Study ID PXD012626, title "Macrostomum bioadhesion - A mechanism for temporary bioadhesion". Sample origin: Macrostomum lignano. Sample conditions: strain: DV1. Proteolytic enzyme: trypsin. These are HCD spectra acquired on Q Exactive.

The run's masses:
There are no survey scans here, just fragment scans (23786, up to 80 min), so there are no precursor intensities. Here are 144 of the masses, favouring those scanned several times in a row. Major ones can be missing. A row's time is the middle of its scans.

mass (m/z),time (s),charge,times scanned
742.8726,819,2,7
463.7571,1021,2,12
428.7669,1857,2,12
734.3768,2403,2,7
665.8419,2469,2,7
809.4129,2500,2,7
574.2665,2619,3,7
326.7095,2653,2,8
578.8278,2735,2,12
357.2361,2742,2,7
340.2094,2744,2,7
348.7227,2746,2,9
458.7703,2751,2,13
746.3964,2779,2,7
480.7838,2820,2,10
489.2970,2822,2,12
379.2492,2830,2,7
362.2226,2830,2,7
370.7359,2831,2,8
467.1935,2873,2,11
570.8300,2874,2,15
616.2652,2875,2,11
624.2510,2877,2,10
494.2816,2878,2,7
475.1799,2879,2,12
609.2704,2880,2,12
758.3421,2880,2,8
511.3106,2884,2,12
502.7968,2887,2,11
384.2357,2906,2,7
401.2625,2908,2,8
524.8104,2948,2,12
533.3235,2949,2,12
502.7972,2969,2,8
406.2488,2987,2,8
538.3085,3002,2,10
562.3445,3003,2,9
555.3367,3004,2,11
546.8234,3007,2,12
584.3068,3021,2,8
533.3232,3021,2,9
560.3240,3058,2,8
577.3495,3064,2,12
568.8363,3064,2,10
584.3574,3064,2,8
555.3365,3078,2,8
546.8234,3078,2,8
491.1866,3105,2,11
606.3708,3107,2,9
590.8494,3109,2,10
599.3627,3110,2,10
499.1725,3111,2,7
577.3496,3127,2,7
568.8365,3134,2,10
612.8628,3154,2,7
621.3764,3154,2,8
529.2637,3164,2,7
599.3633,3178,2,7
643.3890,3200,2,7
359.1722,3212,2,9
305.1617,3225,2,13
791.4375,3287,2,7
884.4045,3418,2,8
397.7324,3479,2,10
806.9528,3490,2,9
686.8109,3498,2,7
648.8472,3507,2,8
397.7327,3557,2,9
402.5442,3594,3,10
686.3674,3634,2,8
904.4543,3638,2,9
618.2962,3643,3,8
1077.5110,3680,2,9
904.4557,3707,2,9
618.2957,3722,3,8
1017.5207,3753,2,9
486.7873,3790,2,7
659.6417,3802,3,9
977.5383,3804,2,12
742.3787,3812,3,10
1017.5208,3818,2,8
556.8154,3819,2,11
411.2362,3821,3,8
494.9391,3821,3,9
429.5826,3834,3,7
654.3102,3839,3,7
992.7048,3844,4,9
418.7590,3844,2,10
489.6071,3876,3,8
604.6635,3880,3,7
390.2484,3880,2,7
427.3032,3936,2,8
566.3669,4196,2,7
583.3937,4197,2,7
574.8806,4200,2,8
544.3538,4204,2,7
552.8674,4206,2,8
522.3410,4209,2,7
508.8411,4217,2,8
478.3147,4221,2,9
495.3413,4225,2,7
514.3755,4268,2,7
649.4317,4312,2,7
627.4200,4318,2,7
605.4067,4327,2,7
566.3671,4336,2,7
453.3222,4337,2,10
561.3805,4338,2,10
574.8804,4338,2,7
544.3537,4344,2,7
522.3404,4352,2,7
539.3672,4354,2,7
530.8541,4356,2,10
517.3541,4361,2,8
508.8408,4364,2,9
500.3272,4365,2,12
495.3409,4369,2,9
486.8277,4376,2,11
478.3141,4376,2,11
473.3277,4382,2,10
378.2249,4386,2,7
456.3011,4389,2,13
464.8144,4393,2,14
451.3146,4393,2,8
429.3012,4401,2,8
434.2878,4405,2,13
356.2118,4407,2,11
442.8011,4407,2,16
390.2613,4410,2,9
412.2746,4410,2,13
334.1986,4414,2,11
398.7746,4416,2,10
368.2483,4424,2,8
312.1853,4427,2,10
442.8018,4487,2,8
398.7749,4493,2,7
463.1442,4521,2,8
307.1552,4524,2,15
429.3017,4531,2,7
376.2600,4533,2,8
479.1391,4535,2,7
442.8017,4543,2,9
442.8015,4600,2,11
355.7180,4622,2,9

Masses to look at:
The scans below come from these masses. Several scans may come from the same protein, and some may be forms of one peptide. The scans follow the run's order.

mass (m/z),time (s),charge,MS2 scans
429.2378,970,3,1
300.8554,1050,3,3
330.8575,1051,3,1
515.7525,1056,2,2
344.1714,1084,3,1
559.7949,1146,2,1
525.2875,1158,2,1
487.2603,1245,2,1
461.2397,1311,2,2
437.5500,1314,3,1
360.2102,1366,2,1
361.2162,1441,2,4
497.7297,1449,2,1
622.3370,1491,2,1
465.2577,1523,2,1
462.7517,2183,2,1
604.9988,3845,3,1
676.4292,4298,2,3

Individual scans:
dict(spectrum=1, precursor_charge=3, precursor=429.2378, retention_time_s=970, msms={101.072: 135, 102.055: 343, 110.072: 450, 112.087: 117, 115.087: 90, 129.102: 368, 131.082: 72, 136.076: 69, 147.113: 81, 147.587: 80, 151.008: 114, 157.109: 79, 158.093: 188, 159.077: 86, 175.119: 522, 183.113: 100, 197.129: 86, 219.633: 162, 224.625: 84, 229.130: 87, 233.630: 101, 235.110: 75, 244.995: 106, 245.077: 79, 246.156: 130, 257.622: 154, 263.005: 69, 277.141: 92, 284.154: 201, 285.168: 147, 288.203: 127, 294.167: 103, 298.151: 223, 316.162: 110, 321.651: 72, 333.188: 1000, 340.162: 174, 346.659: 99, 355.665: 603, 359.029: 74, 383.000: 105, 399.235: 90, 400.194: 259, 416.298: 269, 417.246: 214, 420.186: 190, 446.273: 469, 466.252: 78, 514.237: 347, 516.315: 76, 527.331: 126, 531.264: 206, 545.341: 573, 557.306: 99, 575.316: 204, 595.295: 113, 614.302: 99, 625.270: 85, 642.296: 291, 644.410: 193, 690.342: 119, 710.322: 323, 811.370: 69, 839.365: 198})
Annotated peaks:
immonium Q	101.072
immonium E	102.055
immonium R-17	112.087
y1-18	129.102
y1	147.113
b4^2	257.622
b2	285.168
b5^2	321.651
int(ELR)	399.235
b3	400.194
y3	416.298
b4	514.237
y4-18	527.331
y4	545.341
a5	614.302
b5-17	625.270
b5	642.296
y5	644.410
Possible sequences:
* RQDNQVELRK, 99%
Protein: Importin subunit alpha (A0A1I8H1E8)
Probable co-eluting peptide: HRATEDEISAR/3 at m/z 428.88, with y1 175.119, y2 246.156, b2 294.167, y3 333.188, y4 446.273, b4 466.252, y5 575.316, b5 595.295, y6 690.342, b6 710.322, b7 839.365

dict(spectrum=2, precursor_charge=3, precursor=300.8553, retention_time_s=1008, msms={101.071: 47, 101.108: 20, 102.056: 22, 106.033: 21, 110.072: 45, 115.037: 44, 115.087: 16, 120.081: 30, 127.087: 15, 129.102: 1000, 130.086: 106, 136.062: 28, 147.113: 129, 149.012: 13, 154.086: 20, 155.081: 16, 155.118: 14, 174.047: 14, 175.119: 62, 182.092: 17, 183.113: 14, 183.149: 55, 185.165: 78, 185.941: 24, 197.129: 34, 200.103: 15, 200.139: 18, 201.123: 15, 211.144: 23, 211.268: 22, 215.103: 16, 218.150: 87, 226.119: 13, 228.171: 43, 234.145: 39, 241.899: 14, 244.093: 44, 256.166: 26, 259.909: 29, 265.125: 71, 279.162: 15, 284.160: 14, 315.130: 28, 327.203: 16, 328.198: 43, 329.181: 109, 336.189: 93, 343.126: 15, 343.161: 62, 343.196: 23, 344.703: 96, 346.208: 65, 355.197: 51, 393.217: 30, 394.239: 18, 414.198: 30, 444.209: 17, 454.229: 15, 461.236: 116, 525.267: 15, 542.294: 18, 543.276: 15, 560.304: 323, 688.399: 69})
Annotated peaks:
immonium Q	101.071
immonium K	101.108
y1-18	129.102
y1-17	130.086
y1	147.113
a2	185.165
y2-18	200.139
y2-17	201.123
y2	218.150
int(DQA)	315.130
y3-18	328.198
y3-17	329.181
y6-17^2	336.189
int(VDQ)	343.161
int(KVD)	343.196
y6^2	344.703
y3	346.208
y7^2	394.239
int(VDQA)	414.198
y4-17	444.209
y4	461.236
y5-18	542.294
y5-17	543.276
y5	560.304
y6	688.399
Possible sequences:
* LVKVDQAK, 99%
Protein: Uncharacterized protein (BOX15_Mlig011213g1, A0A267F9R6)

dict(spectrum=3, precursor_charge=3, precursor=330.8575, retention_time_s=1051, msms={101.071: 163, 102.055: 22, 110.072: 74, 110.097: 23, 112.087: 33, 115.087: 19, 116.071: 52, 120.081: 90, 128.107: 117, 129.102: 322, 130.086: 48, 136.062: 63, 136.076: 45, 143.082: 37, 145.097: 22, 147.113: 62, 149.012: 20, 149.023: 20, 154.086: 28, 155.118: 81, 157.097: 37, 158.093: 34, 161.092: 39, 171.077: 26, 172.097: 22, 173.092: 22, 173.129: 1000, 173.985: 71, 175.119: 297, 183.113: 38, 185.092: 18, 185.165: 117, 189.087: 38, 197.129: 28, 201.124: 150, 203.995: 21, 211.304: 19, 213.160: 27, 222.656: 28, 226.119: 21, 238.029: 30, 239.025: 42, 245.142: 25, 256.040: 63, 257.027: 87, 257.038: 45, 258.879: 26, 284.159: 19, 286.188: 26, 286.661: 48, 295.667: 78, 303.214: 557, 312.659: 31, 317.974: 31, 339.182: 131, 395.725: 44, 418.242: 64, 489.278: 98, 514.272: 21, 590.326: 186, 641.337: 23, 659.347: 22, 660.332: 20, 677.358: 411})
Annotated peaks:
immonium R-17	112.087
int(TA-28)	145.097
y1-17	158.093
int(ST-28)	161.092
int(ST-18)	171.077
int(TA)	173.092
a2	173.129
y1	175.119
b2-18	183.113
int(VI-28)	185.165
int(ST)	189.087
b2	201.124
int(VI)	213.160
y4^2	245.142
y2-17	286.188
y5-18^2	286.661
y5^2	295.667
y2	303.214
y6^2	339.182
y7^2	395.725
y3	418.242
y4	489.278
y5	590.326
y6-18	659.347
y6-17	660.332
y6	677.358
Possible sequences:
* TVISTADKR, 99%
Protein: phosphoenolpyruvate carboxykinase (GTP) (BOX15_Mlig026274g1, A0A267EY90)

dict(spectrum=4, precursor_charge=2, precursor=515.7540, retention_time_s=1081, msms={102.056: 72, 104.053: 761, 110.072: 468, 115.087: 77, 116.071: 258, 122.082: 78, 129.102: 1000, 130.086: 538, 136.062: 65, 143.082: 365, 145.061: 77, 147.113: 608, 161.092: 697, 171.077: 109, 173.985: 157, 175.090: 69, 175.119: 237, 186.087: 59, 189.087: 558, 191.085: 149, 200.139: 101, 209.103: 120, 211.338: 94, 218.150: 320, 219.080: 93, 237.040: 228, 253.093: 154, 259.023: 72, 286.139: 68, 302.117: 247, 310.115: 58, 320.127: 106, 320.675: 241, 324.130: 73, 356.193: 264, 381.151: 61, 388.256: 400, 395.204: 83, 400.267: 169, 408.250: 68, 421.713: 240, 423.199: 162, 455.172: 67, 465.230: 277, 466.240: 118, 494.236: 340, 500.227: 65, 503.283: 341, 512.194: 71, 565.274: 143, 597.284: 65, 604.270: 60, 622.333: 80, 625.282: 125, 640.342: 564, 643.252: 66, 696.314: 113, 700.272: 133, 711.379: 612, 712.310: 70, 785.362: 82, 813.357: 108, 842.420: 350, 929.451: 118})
Annotated peaks:
immonium M	104.053
immonium H	110.072
y1-18	129.102
y1-17	130.086
y1	147.113
a2	161.092
b2-18	171.077
b2	189.087
int(SM-28)	191.085
y2-18	200.139
int(AH)	209.103
y2	218.150
int(SM)	219.080
int(HD)	253.093
int(DGL)	286.139
b3-18	302.117
int(HDG)	310.115
b3	320.127
y6^2	320.675
int(AHD)	324.130
y7^2	356.193
int(AHDG)	381.151
y4	388.256
y8^2	421.713
int(HDGL)	423.199
int(MAHD)	455.172
y9^2	465.230
y5	503.283
y6-18	622.333
y6	640.342
b6	643.252
b7	700.272
y7	711.379
a8	785.362
b8	813.357
y8	842.420
y9	929.451
Possible sequences:
* TSMAHDGLAK, 99%
Protein: Uncharacterized protein (BOX15_Mlig011213g1, A0A267F9R6)

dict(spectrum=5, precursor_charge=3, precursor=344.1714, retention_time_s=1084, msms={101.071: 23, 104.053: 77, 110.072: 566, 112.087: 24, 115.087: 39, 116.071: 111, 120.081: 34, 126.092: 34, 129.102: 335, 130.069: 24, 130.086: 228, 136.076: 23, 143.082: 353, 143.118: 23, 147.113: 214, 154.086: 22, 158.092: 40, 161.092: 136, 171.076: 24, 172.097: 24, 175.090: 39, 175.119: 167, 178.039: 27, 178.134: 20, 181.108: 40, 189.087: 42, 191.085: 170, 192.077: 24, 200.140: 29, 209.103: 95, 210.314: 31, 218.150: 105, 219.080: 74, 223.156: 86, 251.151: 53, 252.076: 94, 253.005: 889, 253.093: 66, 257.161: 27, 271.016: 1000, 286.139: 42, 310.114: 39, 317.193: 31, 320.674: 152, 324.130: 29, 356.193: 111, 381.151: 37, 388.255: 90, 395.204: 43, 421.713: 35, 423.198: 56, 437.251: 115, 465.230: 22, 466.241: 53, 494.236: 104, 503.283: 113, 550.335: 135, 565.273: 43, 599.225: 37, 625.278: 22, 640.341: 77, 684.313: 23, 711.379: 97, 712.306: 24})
Same neutral mass as scan 4, at another charge and at about the same time. Recurring here: scan 4's y4, y5, y6, y6^2, y7, y7^2, y8^2 and y9^2.
Annotated peaks:
immonium M	104.053
immonium H	110.072
y1-18	129.102
y1-17	130.086
y1	147.113
a2	161.092
b2-18	171.076
b2	189.087
y2-18	200.140
y2	218.150
int(DGL)	286.139
int(HDG)	310.114
y6^2	320.674
int(AHD)	324.130
y7^2	356.193
int(AHDG)	381.151
y4	388.255
y8^2	421.713
int(HDGL)	423.198
y9^2	465.230
y5	503.283
y6	640.341
y7	711.379
Possible sequences:
* TSMAHDGLAK, 99%
Protein: Uncharacterized protein (BOX15_Mlig011213g1, A0A267F9R6)

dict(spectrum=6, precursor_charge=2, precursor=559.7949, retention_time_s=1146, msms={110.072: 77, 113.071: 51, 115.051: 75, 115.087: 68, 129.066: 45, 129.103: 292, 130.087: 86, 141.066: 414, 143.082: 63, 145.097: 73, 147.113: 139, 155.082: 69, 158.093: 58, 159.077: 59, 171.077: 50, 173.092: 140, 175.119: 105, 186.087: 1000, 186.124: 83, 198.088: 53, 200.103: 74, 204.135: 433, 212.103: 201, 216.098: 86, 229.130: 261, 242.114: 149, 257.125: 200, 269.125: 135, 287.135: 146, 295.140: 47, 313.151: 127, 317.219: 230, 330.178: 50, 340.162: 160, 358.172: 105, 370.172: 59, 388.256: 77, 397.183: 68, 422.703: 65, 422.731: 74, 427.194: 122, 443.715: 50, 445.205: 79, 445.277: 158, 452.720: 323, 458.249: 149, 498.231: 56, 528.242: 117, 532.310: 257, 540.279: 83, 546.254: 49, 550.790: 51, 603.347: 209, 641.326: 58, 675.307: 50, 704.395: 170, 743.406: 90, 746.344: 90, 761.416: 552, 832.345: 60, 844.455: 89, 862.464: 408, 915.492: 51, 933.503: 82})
Annotated peaks:
b2	115.051
int(AA-28)	115.087
int(GA)	129.066
y1-18	129.103
y1-17	130.087
int(TG-18)	141.066
int(AA)	143.082
int(AT-28)	145.097
y1	147.113
int(AT-18)	155.082
a3	158.093
int(TG)	159.077
int(AT)	173.092
b3	186.087
y2-18	186.124
int(ASG-18)	198.088
int(GAA)	200.103
y2	204.135
int(ASG)	216.098
a4	229.130
b4	257.125
int(ASGA)	287.135
y3	317.219
a5	330.178
b5-18	340.162
b5	358.172
y4	388.256
b6-18	397.183
y10-18^2	422.731
y5	445.277
y11-18^2	458.249
b7-18	498.231
y6	532.310
parent-18^2	550.790
y7	603.347
y8	704.395
y9-18	743.406
y9	761.416
y10-18	844.455
y10	862.464
y11-18	915.492
y11	933.503
Possible sequences:
* GGAATGTASGAIGK, 99%
Protein: Protein MIX23 (A0A1I8H309)

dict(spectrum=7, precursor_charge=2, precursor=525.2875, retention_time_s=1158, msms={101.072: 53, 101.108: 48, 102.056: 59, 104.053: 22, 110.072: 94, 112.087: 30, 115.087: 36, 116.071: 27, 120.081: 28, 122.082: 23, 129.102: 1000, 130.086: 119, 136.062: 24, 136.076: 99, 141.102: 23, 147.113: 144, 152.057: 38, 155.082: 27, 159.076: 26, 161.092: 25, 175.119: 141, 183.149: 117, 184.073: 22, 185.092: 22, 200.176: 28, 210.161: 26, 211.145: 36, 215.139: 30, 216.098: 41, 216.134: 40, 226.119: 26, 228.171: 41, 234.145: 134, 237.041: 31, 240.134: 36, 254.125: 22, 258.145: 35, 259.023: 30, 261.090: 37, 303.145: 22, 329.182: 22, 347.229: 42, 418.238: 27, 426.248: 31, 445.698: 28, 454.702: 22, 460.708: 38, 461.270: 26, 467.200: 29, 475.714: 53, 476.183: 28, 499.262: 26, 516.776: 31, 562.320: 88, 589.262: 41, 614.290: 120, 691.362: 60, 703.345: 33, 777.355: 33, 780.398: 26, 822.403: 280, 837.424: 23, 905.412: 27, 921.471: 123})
Annotated peaks:
a1	101.108
immonium E	102.056
immonium M	104.053
y1-18	129.102
y1-17	130.086
y1	147.113
a2	200.176
b2-18	210.161
b2-17	211.145
y2-18	216.134
b2	228.171
y2	234.145
int(TNL)	329.182
y3	347.229
y4	461.270
int(METN)	476.183
parent-17^2	516.776
y5	562.320
y6	691.362
b6	703.345
y7	822.403
y8	921.471
Possible sequences:
* KVMETNLSK, 99%
Protein: Tropomyosin (A0A1I8GL69)

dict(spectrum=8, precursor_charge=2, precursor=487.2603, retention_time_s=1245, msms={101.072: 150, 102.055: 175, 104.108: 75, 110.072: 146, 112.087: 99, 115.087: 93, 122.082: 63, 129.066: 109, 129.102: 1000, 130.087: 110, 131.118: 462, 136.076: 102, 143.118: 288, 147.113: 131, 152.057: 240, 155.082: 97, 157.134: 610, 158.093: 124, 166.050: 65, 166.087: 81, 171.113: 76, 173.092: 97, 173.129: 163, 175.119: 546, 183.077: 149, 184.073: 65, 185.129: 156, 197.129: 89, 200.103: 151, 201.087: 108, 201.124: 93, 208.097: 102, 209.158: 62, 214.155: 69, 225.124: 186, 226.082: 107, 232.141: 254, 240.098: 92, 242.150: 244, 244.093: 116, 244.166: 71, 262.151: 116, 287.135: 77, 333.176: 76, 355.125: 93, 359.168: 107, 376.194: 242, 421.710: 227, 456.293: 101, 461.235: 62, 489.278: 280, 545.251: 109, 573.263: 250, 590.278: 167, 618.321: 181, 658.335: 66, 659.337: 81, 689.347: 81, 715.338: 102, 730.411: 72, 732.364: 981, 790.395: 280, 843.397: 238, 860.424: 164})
Annotated peaks:
immonium Q	101.072
immonium E	102.055
immonium R-17	112.087
y1-17	158.093
y1	175.119
a2	214.155
b2-17	225.124
b2	242.150
y2	262.151
y3-17	359.168
y3	376.194
y7-18^2	421.710
y4	489.278
y5	618.321
y6-17	715.338
y6	732.364
y7-17	843.397
y7	860.424
Possible sequences:
* IQNELNSR, 90%
Protein: Protein MIX23 (A0A1I8H309)

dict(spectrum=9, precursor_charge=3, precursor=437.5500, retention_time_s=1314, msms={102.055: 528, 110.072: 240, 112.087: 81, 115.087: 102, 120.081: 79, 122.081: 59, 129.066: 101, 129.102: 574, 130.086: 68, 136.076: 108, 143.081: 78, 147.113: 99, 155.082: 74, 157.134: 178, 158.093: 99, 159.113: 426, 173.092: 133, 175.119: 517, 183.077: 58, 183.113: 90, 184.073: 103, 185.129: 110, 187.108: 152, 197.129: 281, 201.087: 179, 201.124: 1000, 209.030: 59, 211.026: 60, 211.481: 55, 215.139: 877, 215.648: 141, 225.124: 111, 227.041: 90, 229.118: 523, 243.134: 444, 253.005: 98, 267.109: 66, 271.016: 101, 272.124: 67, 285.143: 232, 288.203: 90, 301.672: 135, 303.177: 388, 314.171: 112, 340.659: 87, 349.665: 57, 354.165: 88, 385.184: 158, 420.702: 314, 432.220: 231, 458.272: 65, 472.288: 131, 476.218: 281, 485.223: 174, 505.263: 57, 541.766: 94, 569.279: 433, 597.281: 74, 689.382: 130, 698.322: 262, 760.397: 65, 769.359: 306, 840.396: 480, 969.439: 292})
Annotated peaks:
immonium E	102.055
immonium H	110.072
immonium R-17	112.087
int(AA-28)	115.087
int(AA)	143.081
y1-17	158.093
int(EA-28)	173.092
y1	175.119
int(EA-18)	183.077
int(EA)	201.087
a2	201.124
int(EI-28)	215.139
int(EI-18)	225.124
b2	229.118
int(EI)	243.134
int(EH)	267.109
int(EAA)	272.124
y4^2	285.143
y2	303.177
int(IEA)	314.171
y5-18^2	340.659
y5^2	349.665
y6^2	385.184
y7^2	420.702
y3	432.220
y8-18^2	476.218
y8^2	485.223
y9^2	541.766
y4	569.279
y10-18^2	597.281
y5	698.322
y6	769.359
y7	840.396
y8	969.439
Possible sequences:
* VEIEAAEHEQR, 99%
Protein: Tropomyosin (A0A1I8GL69)

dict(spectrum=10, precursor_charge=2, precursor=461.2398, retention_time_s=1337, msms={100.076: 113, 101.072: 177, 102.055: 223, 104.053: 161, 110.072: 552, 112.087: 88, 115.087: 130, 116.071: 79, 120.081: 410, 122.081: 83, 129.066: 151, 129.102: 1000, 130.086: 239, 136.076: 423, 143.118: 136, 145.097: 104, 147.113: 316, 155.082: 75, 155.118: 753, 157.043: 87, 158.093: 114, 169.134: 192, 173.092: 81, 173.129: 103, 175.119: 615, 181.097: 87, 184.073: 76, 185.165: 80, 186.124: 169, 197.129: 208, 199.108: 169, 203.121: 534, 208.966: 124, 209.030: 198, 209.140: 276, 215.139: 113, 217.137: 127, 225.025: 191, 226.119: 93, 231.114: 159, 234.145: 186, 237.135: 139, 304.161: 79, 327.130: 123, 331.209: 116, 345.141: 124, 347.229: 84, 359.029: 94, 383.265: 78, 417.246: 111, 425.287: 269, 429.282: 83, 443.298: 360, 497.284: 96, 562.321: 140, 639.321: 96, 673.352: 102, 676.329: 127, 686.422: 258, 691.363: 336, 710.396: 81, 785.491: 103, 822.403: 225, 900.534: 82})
Relative to scan 7, this peptide measures about 128.10 Da lighter. Shared peaks include that scan's y1, y2, y3, y5, y6 and y7.
Annotated peaks:
immonium E	102.055
immonium M	104.053
y1-18	129.102
y1-17	130.086
y1	147.113
a2	203.121
b2	231.114
y2	234.145
y3	347.229
y5	562.321
y6-18	673.352
y6	691.363
y7	822.403
Possible sequences:
* VMETNLSK, 95%
Protein: Tropomyosin (A0A1I8GL69)

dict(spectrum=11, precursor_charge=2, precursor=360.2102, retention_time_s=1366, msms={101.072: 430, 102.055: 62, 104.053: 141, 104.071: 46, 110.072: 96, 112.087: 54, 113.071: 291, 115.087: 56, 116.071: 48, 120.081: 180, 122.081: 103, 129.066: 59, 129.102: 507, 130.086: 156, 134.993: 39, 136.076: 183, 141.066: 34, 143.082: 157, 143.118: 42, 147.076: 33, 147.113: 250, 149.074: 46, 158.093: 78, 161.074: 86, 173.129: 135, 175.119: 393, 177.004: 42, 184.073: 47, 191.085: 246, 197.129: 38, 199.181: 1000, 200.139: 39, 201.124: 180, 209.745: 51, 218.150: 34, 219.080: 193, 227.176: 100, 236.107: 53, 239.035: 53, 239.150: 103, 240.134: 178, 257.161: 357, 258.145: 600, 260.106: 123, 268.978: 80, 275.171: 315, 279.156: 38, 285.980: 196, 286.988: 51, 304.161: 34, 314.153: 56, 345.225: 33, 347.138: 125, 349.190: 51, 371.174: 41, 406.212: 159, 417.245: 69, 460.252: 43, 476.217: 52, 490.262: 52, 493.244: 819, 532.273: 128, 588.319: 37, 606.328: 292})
Annotated peaks:
immonium M	104.053
y1-18	129.102
y1-17	130.086
y1	147.113
a2	199.181
b2	227.176
y3-18	257.161
y3-17	258.145
int(MAG)	260.106
y3	275.171
int(SMAG)	347.138
y4	406.212
y5-17	476.217
y5	493.244
y6-18	588.319
y6	606.328
Possible sequences:
* LLSMAGK, 85%
Protein: ABC transporter domain-containing protein (A0A1I8ICX8)

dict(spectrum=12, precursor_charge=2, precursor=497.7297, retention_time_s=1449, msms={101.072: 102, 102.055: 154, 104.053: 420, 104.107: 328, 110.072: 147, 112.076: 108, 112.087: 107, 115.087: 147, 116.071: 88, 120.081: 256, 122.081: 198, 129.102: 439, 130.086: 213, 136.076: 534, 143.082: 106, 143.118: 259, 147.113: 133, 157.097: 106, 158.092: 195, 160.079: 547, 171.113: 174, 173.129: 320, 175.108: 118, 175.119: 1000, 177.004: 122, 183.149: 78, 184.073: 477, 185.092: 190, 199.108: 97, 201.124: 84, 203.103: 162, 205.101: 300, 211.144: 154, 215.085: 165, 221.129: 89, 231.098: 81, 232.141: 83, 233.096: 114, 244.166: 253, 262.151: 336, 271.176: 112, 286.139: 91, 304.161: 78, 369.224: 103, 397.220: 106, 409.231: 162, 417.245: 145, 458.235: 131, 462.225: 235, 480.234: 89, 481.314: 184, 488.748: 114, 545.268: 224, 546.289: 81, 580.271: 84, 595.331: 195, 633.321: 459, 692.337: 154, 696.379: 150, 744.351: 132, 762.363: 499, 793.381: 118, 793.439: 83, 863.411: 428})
Annotated peaks:
immonium E	102.055
immonium M	104.053
immonium R-17	112.087
y1-17	158.092
y1	175.119
a2	205.101
b2-18	215.085
b2	233.096
y2	304.161
y3	417.245
y4	546.289
y5	633.321
y6-18	744.351
y6	762.363
y7	863.411
Possible sequences:
* MTESELER, 99%
Protein: Tropomyosin (A0A1I8GL69)
Probable co-eluting peptide: TTTFSPEGR/2 at m/z 498.24, with b2 203.103, y2 232.141, y4 458.235, y5 545.268, y6 692.337, y7 793.381

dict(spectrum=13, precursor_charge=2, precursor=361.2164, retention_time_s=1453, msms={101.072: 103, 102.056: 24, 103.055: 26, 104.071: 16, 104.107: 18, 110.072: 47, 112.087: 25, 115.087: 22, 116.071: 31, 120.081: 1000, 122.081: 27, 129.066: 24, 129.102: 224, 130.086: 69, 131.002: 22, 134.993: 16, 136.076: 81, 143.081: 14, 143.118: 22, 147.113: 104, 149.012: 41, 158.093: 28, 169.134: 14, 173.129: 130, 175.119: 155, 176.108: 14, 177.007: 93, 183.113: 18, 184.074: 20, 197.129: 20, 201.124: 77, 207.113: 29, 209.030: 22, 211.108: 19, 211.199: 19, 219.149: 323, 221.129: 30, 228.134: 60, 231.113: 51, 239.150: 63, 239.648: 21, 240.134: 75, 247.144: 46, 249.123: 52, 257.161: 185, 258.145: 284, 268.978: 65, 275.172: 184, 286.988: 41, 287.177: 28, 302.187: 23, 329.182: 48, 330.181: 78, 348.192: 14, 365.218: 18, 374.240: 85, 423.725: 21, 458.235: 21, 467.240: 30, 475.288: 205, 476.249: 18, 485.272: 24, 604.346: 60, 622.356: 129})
Annotated peaks: nothing assigned
Possible sequences: none found

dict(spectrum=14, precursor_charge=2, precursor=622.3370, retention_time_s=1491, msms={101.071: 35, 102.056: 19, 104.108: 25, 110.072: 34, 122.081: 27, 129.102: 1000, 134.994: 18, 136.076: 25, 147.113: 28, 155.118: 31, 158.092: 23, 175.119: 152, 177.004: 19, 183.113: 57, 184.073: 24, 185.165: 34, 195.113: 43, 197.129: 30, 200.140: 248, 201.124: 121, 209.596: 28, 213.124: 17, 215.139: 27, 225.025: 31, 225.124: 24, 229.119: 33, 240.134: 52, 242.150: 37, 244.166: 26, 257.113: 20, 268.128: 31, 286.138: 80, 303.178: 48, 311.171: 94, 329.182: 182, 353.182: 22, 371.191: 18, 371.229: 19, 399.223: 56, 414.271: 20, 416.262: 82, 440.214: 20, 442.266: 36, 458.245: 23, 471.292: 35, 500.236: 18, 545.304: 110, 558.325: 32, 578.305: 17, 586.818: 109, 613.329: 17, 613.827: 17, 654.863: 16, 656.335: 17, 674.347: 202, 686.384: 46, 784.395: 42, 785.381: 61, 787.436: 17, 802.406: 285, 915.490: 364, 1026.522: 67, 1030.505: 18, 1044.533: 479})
Annotated peaks:
immonium Q	101.071
immonium E	102.056
y1-17	158.092
y1	175.119
b2-17	183.113
b2	200.140
int(LQ)	242.150
y2	303.178
b3-18	311.171
b3	329.182
int(ELQ-18)	353.182
int(ELQ)	371.191
int(KEL)	371.229
a4	414.271
y3	416.262
b4	442.266
y7^2	458.245
int(ELQE)	500.236
y4	545.304
y9-17^2	578.305
y9^2	586.818
parent-18^2	613.329
parent-17^2	613.827
y5-18	656.335
y5	674.347
y6-18	784.395
y6-17	785.381
y6	802.406
y7	915.490
y8-18	1026.522
y8	1044.533
Possible sequences:
* AKELQEELQR, 99%
Protein: Tropomyosin (A0A1I8GL69)

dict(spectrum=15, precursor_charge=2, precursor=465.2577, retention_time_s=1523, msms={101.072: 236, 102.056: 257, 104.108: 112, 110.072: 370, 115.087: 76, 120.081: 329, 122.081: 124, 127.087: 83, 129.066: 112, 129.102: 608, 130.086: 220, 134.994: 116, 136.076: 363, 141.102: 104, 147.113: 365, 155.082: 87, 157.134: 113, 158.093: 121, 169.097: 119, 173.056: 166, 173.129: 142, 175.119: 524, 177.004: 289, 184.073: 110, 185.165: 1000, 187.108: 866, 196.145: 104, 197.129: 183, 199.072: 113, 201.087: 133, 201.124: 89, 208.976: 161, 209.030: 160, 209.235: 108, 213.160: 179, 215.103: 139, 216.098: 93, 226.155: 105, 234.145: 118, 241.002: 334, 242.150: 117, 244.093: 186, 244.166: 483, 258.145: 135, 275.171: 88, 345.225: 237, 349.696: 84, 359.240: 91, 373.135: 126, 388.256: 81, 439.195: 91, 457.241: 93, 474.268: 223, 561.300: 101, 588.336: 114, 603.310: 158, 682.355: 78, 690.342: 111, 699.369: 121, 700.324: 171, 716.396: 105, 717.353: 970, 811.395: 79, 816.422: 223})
Annotated peaks:
immonium E	102.056
y1-17	158.093
y1	175.119
a2	185.165
b2	213.160
y3	345.225
int(NEE)	373.135
y4-17	457.241
y4	474.268
y5	603.310
y6-17	700.324
y6	717.353
y7	816.422
Possible sequences:
* LVNEEGLR, 98%
Protein: Alpha-1,3/1,6-mannosyltransferase ALG2 (BOX15_Mlig024696g2, A0A267FBD4)

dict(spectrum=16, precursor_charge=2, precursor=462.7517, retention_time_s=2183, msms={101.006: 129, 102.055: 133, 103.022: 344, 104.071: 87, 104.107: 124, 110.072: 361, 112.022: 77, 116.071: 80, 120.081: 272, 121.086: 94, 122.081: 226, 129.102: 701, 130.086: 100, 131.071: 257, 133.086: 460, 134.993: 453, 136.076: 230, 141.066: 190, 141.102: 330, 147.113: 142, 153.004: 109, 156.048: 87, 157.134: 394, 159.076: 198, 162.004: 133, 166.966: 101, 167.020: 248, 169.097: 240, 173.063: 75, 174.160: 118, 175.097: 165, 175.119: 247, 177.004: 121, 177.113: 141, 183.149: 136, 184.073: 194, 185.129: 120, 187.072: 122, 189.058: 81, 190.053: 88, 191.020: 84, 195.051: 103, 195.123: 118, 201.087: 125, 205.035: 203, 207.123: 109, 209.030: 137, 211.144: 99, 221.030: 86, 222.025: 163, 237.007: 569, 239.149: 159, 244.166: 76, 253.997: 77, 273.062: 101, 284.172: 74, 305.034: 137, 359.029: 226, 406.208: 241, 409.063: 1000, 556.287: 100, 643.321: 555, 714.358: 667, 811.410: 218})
Annotated peaks:
immonium F	120.081
immonium Y	136.076
y1	175.119
a2	183.149
b2	211.144
y7^2	406.208
y4	556.287
y5	643.321
y6	714.358
y7	811.410
Possible sequences:
* LPASAYFR, 99%
Protein: Protein MIX23 (A0A1I8H309)

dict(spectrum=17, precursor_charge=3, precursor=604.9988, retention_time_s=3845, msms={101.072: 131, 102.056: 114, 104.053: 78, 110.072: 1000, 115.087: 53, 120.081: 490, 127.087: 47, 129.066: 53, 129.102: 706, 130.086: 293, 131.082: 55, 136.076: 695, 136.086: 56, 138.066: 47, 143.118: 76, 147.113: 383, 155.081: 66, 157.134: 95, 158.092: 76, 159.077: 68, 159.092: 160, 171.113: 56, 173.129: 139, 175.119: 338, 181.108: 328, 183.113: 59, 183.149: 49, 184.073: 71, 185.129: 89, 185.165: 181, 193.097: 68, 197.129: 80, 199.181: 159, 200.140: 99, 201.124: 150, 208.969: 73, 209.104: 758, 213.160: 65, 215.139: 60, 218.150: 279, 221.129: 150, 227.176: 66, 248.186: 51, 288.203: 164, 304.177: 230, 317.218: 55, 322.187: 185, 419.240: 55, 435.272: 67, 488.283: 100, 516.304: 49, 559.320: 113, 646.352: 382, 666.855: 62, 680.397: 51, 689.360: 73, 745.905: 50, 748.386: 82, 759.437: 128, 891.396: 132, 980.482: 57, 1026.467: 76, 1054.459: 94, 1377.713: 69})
Annotated peaks: nothing assigned
Possible sequences: unassigned
Part of the spectrum fits: TFDREGQGYISAAELR/3 at m/z 604.97, with y1 175.119, y2 288.203, y4 488.283, y5 559.320, y6 646.352, y7 759.437, b8 891.396, b9 1054.459

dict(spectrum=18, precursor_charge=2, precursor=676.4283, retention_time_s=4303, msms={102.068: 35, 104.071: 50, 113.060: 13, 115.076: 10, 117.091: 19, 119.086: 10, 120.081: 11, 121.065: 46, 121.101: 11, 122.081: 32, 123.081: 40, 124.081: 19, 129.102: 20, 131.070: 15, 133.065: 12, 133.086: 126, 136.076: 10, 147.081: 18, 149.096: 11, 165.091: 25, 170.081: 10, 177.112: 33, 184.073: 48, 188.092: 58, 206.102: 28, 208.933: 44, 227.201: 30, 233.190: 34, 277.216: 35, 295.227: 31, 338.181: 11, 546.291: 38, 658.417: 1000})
Annotated peaks: nothing assigned
Possible sequences: no peptide assigned

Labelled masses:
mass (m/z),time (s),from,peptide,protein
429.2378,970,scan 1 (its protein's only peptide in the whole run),RQDNQVELRK,Importin subunit alpha (A0A1I8H1E8) (rests on one peptide)
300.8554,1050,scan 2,LVKVDQAK,Uncharacterized protein (A0A267F9R6)
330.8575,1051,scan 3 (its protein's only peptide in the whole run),TVISTADKR,phosphoenolpyruvate carboxykinase (GTP) (A0A267EY90) (rests on one peptide)
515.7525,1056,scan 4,TSMAHDGLAK,Uncharacterized protein (A0A267F9R6)
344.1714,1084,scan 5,TSMAHDGLAK,Uncharacterized protein (A0A267F9R6)
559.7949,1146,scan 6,GGAATGTASGAIGK,Protein MIX23 (A0A1I8H309)
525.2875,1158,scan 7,KVMETNLSK,Tropomyosin (A0A1I8GL69)
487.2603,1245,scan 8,IQNELNSR,Protein MIX23 (A0A1I8H309)
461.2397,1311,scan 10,VMETNLSK,Tropomyosin (A0A1I8GL69)
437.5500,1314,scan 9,VEIEAAEHEQR,Tropomyosin (A0A1I8GL69)
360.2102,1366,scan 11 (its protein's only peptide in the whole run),LLSMAGK,ABC transporter domain-containing protein (A0A1I8ICX8) (rests on one peptide)
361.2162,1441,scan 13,unknown,-
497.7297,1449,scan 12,MTESELER,Tropomyosin (A0A1I8GL69)
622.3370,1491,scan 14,AKELQEELQR,Tropomyosin (A0A1I8GL69)
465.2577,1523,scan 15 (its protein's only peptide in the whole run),LVNEEGLR,"Alpha-1,3/1,6-mannosyltransferase ALG2 (A0A267FBD4) (rests on one peptide)"
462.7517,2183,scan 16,LPASAYFR,Protein MIX23 (A0A1I8H309)
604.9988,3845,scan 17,unknown,-
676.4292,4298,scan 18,"probably an ethoxylated polymer, one of a series with steps of C2H4O",-

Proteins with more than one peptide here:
- Scans 2, 4 and 5: 2 peptides of Uncharacterized protein (BOX15_Mlig011213g1, A0A267F9R6). These scans cover residues 26-35 and 78-85 of its 134 residues.
- Scans 6, 8 and 16: 3 peptides of Protein MIX23 (A0A1I8H309). These scans cover residues 477-492 and 544-557 of its 1778 residues.
- Scans 7, 9, 10, 12 and 14: 5 peptides of Tropomyosin (A0A1I8GL69). These scans cover residues 128-147, 229-236 and 248-257 of its 363 residues.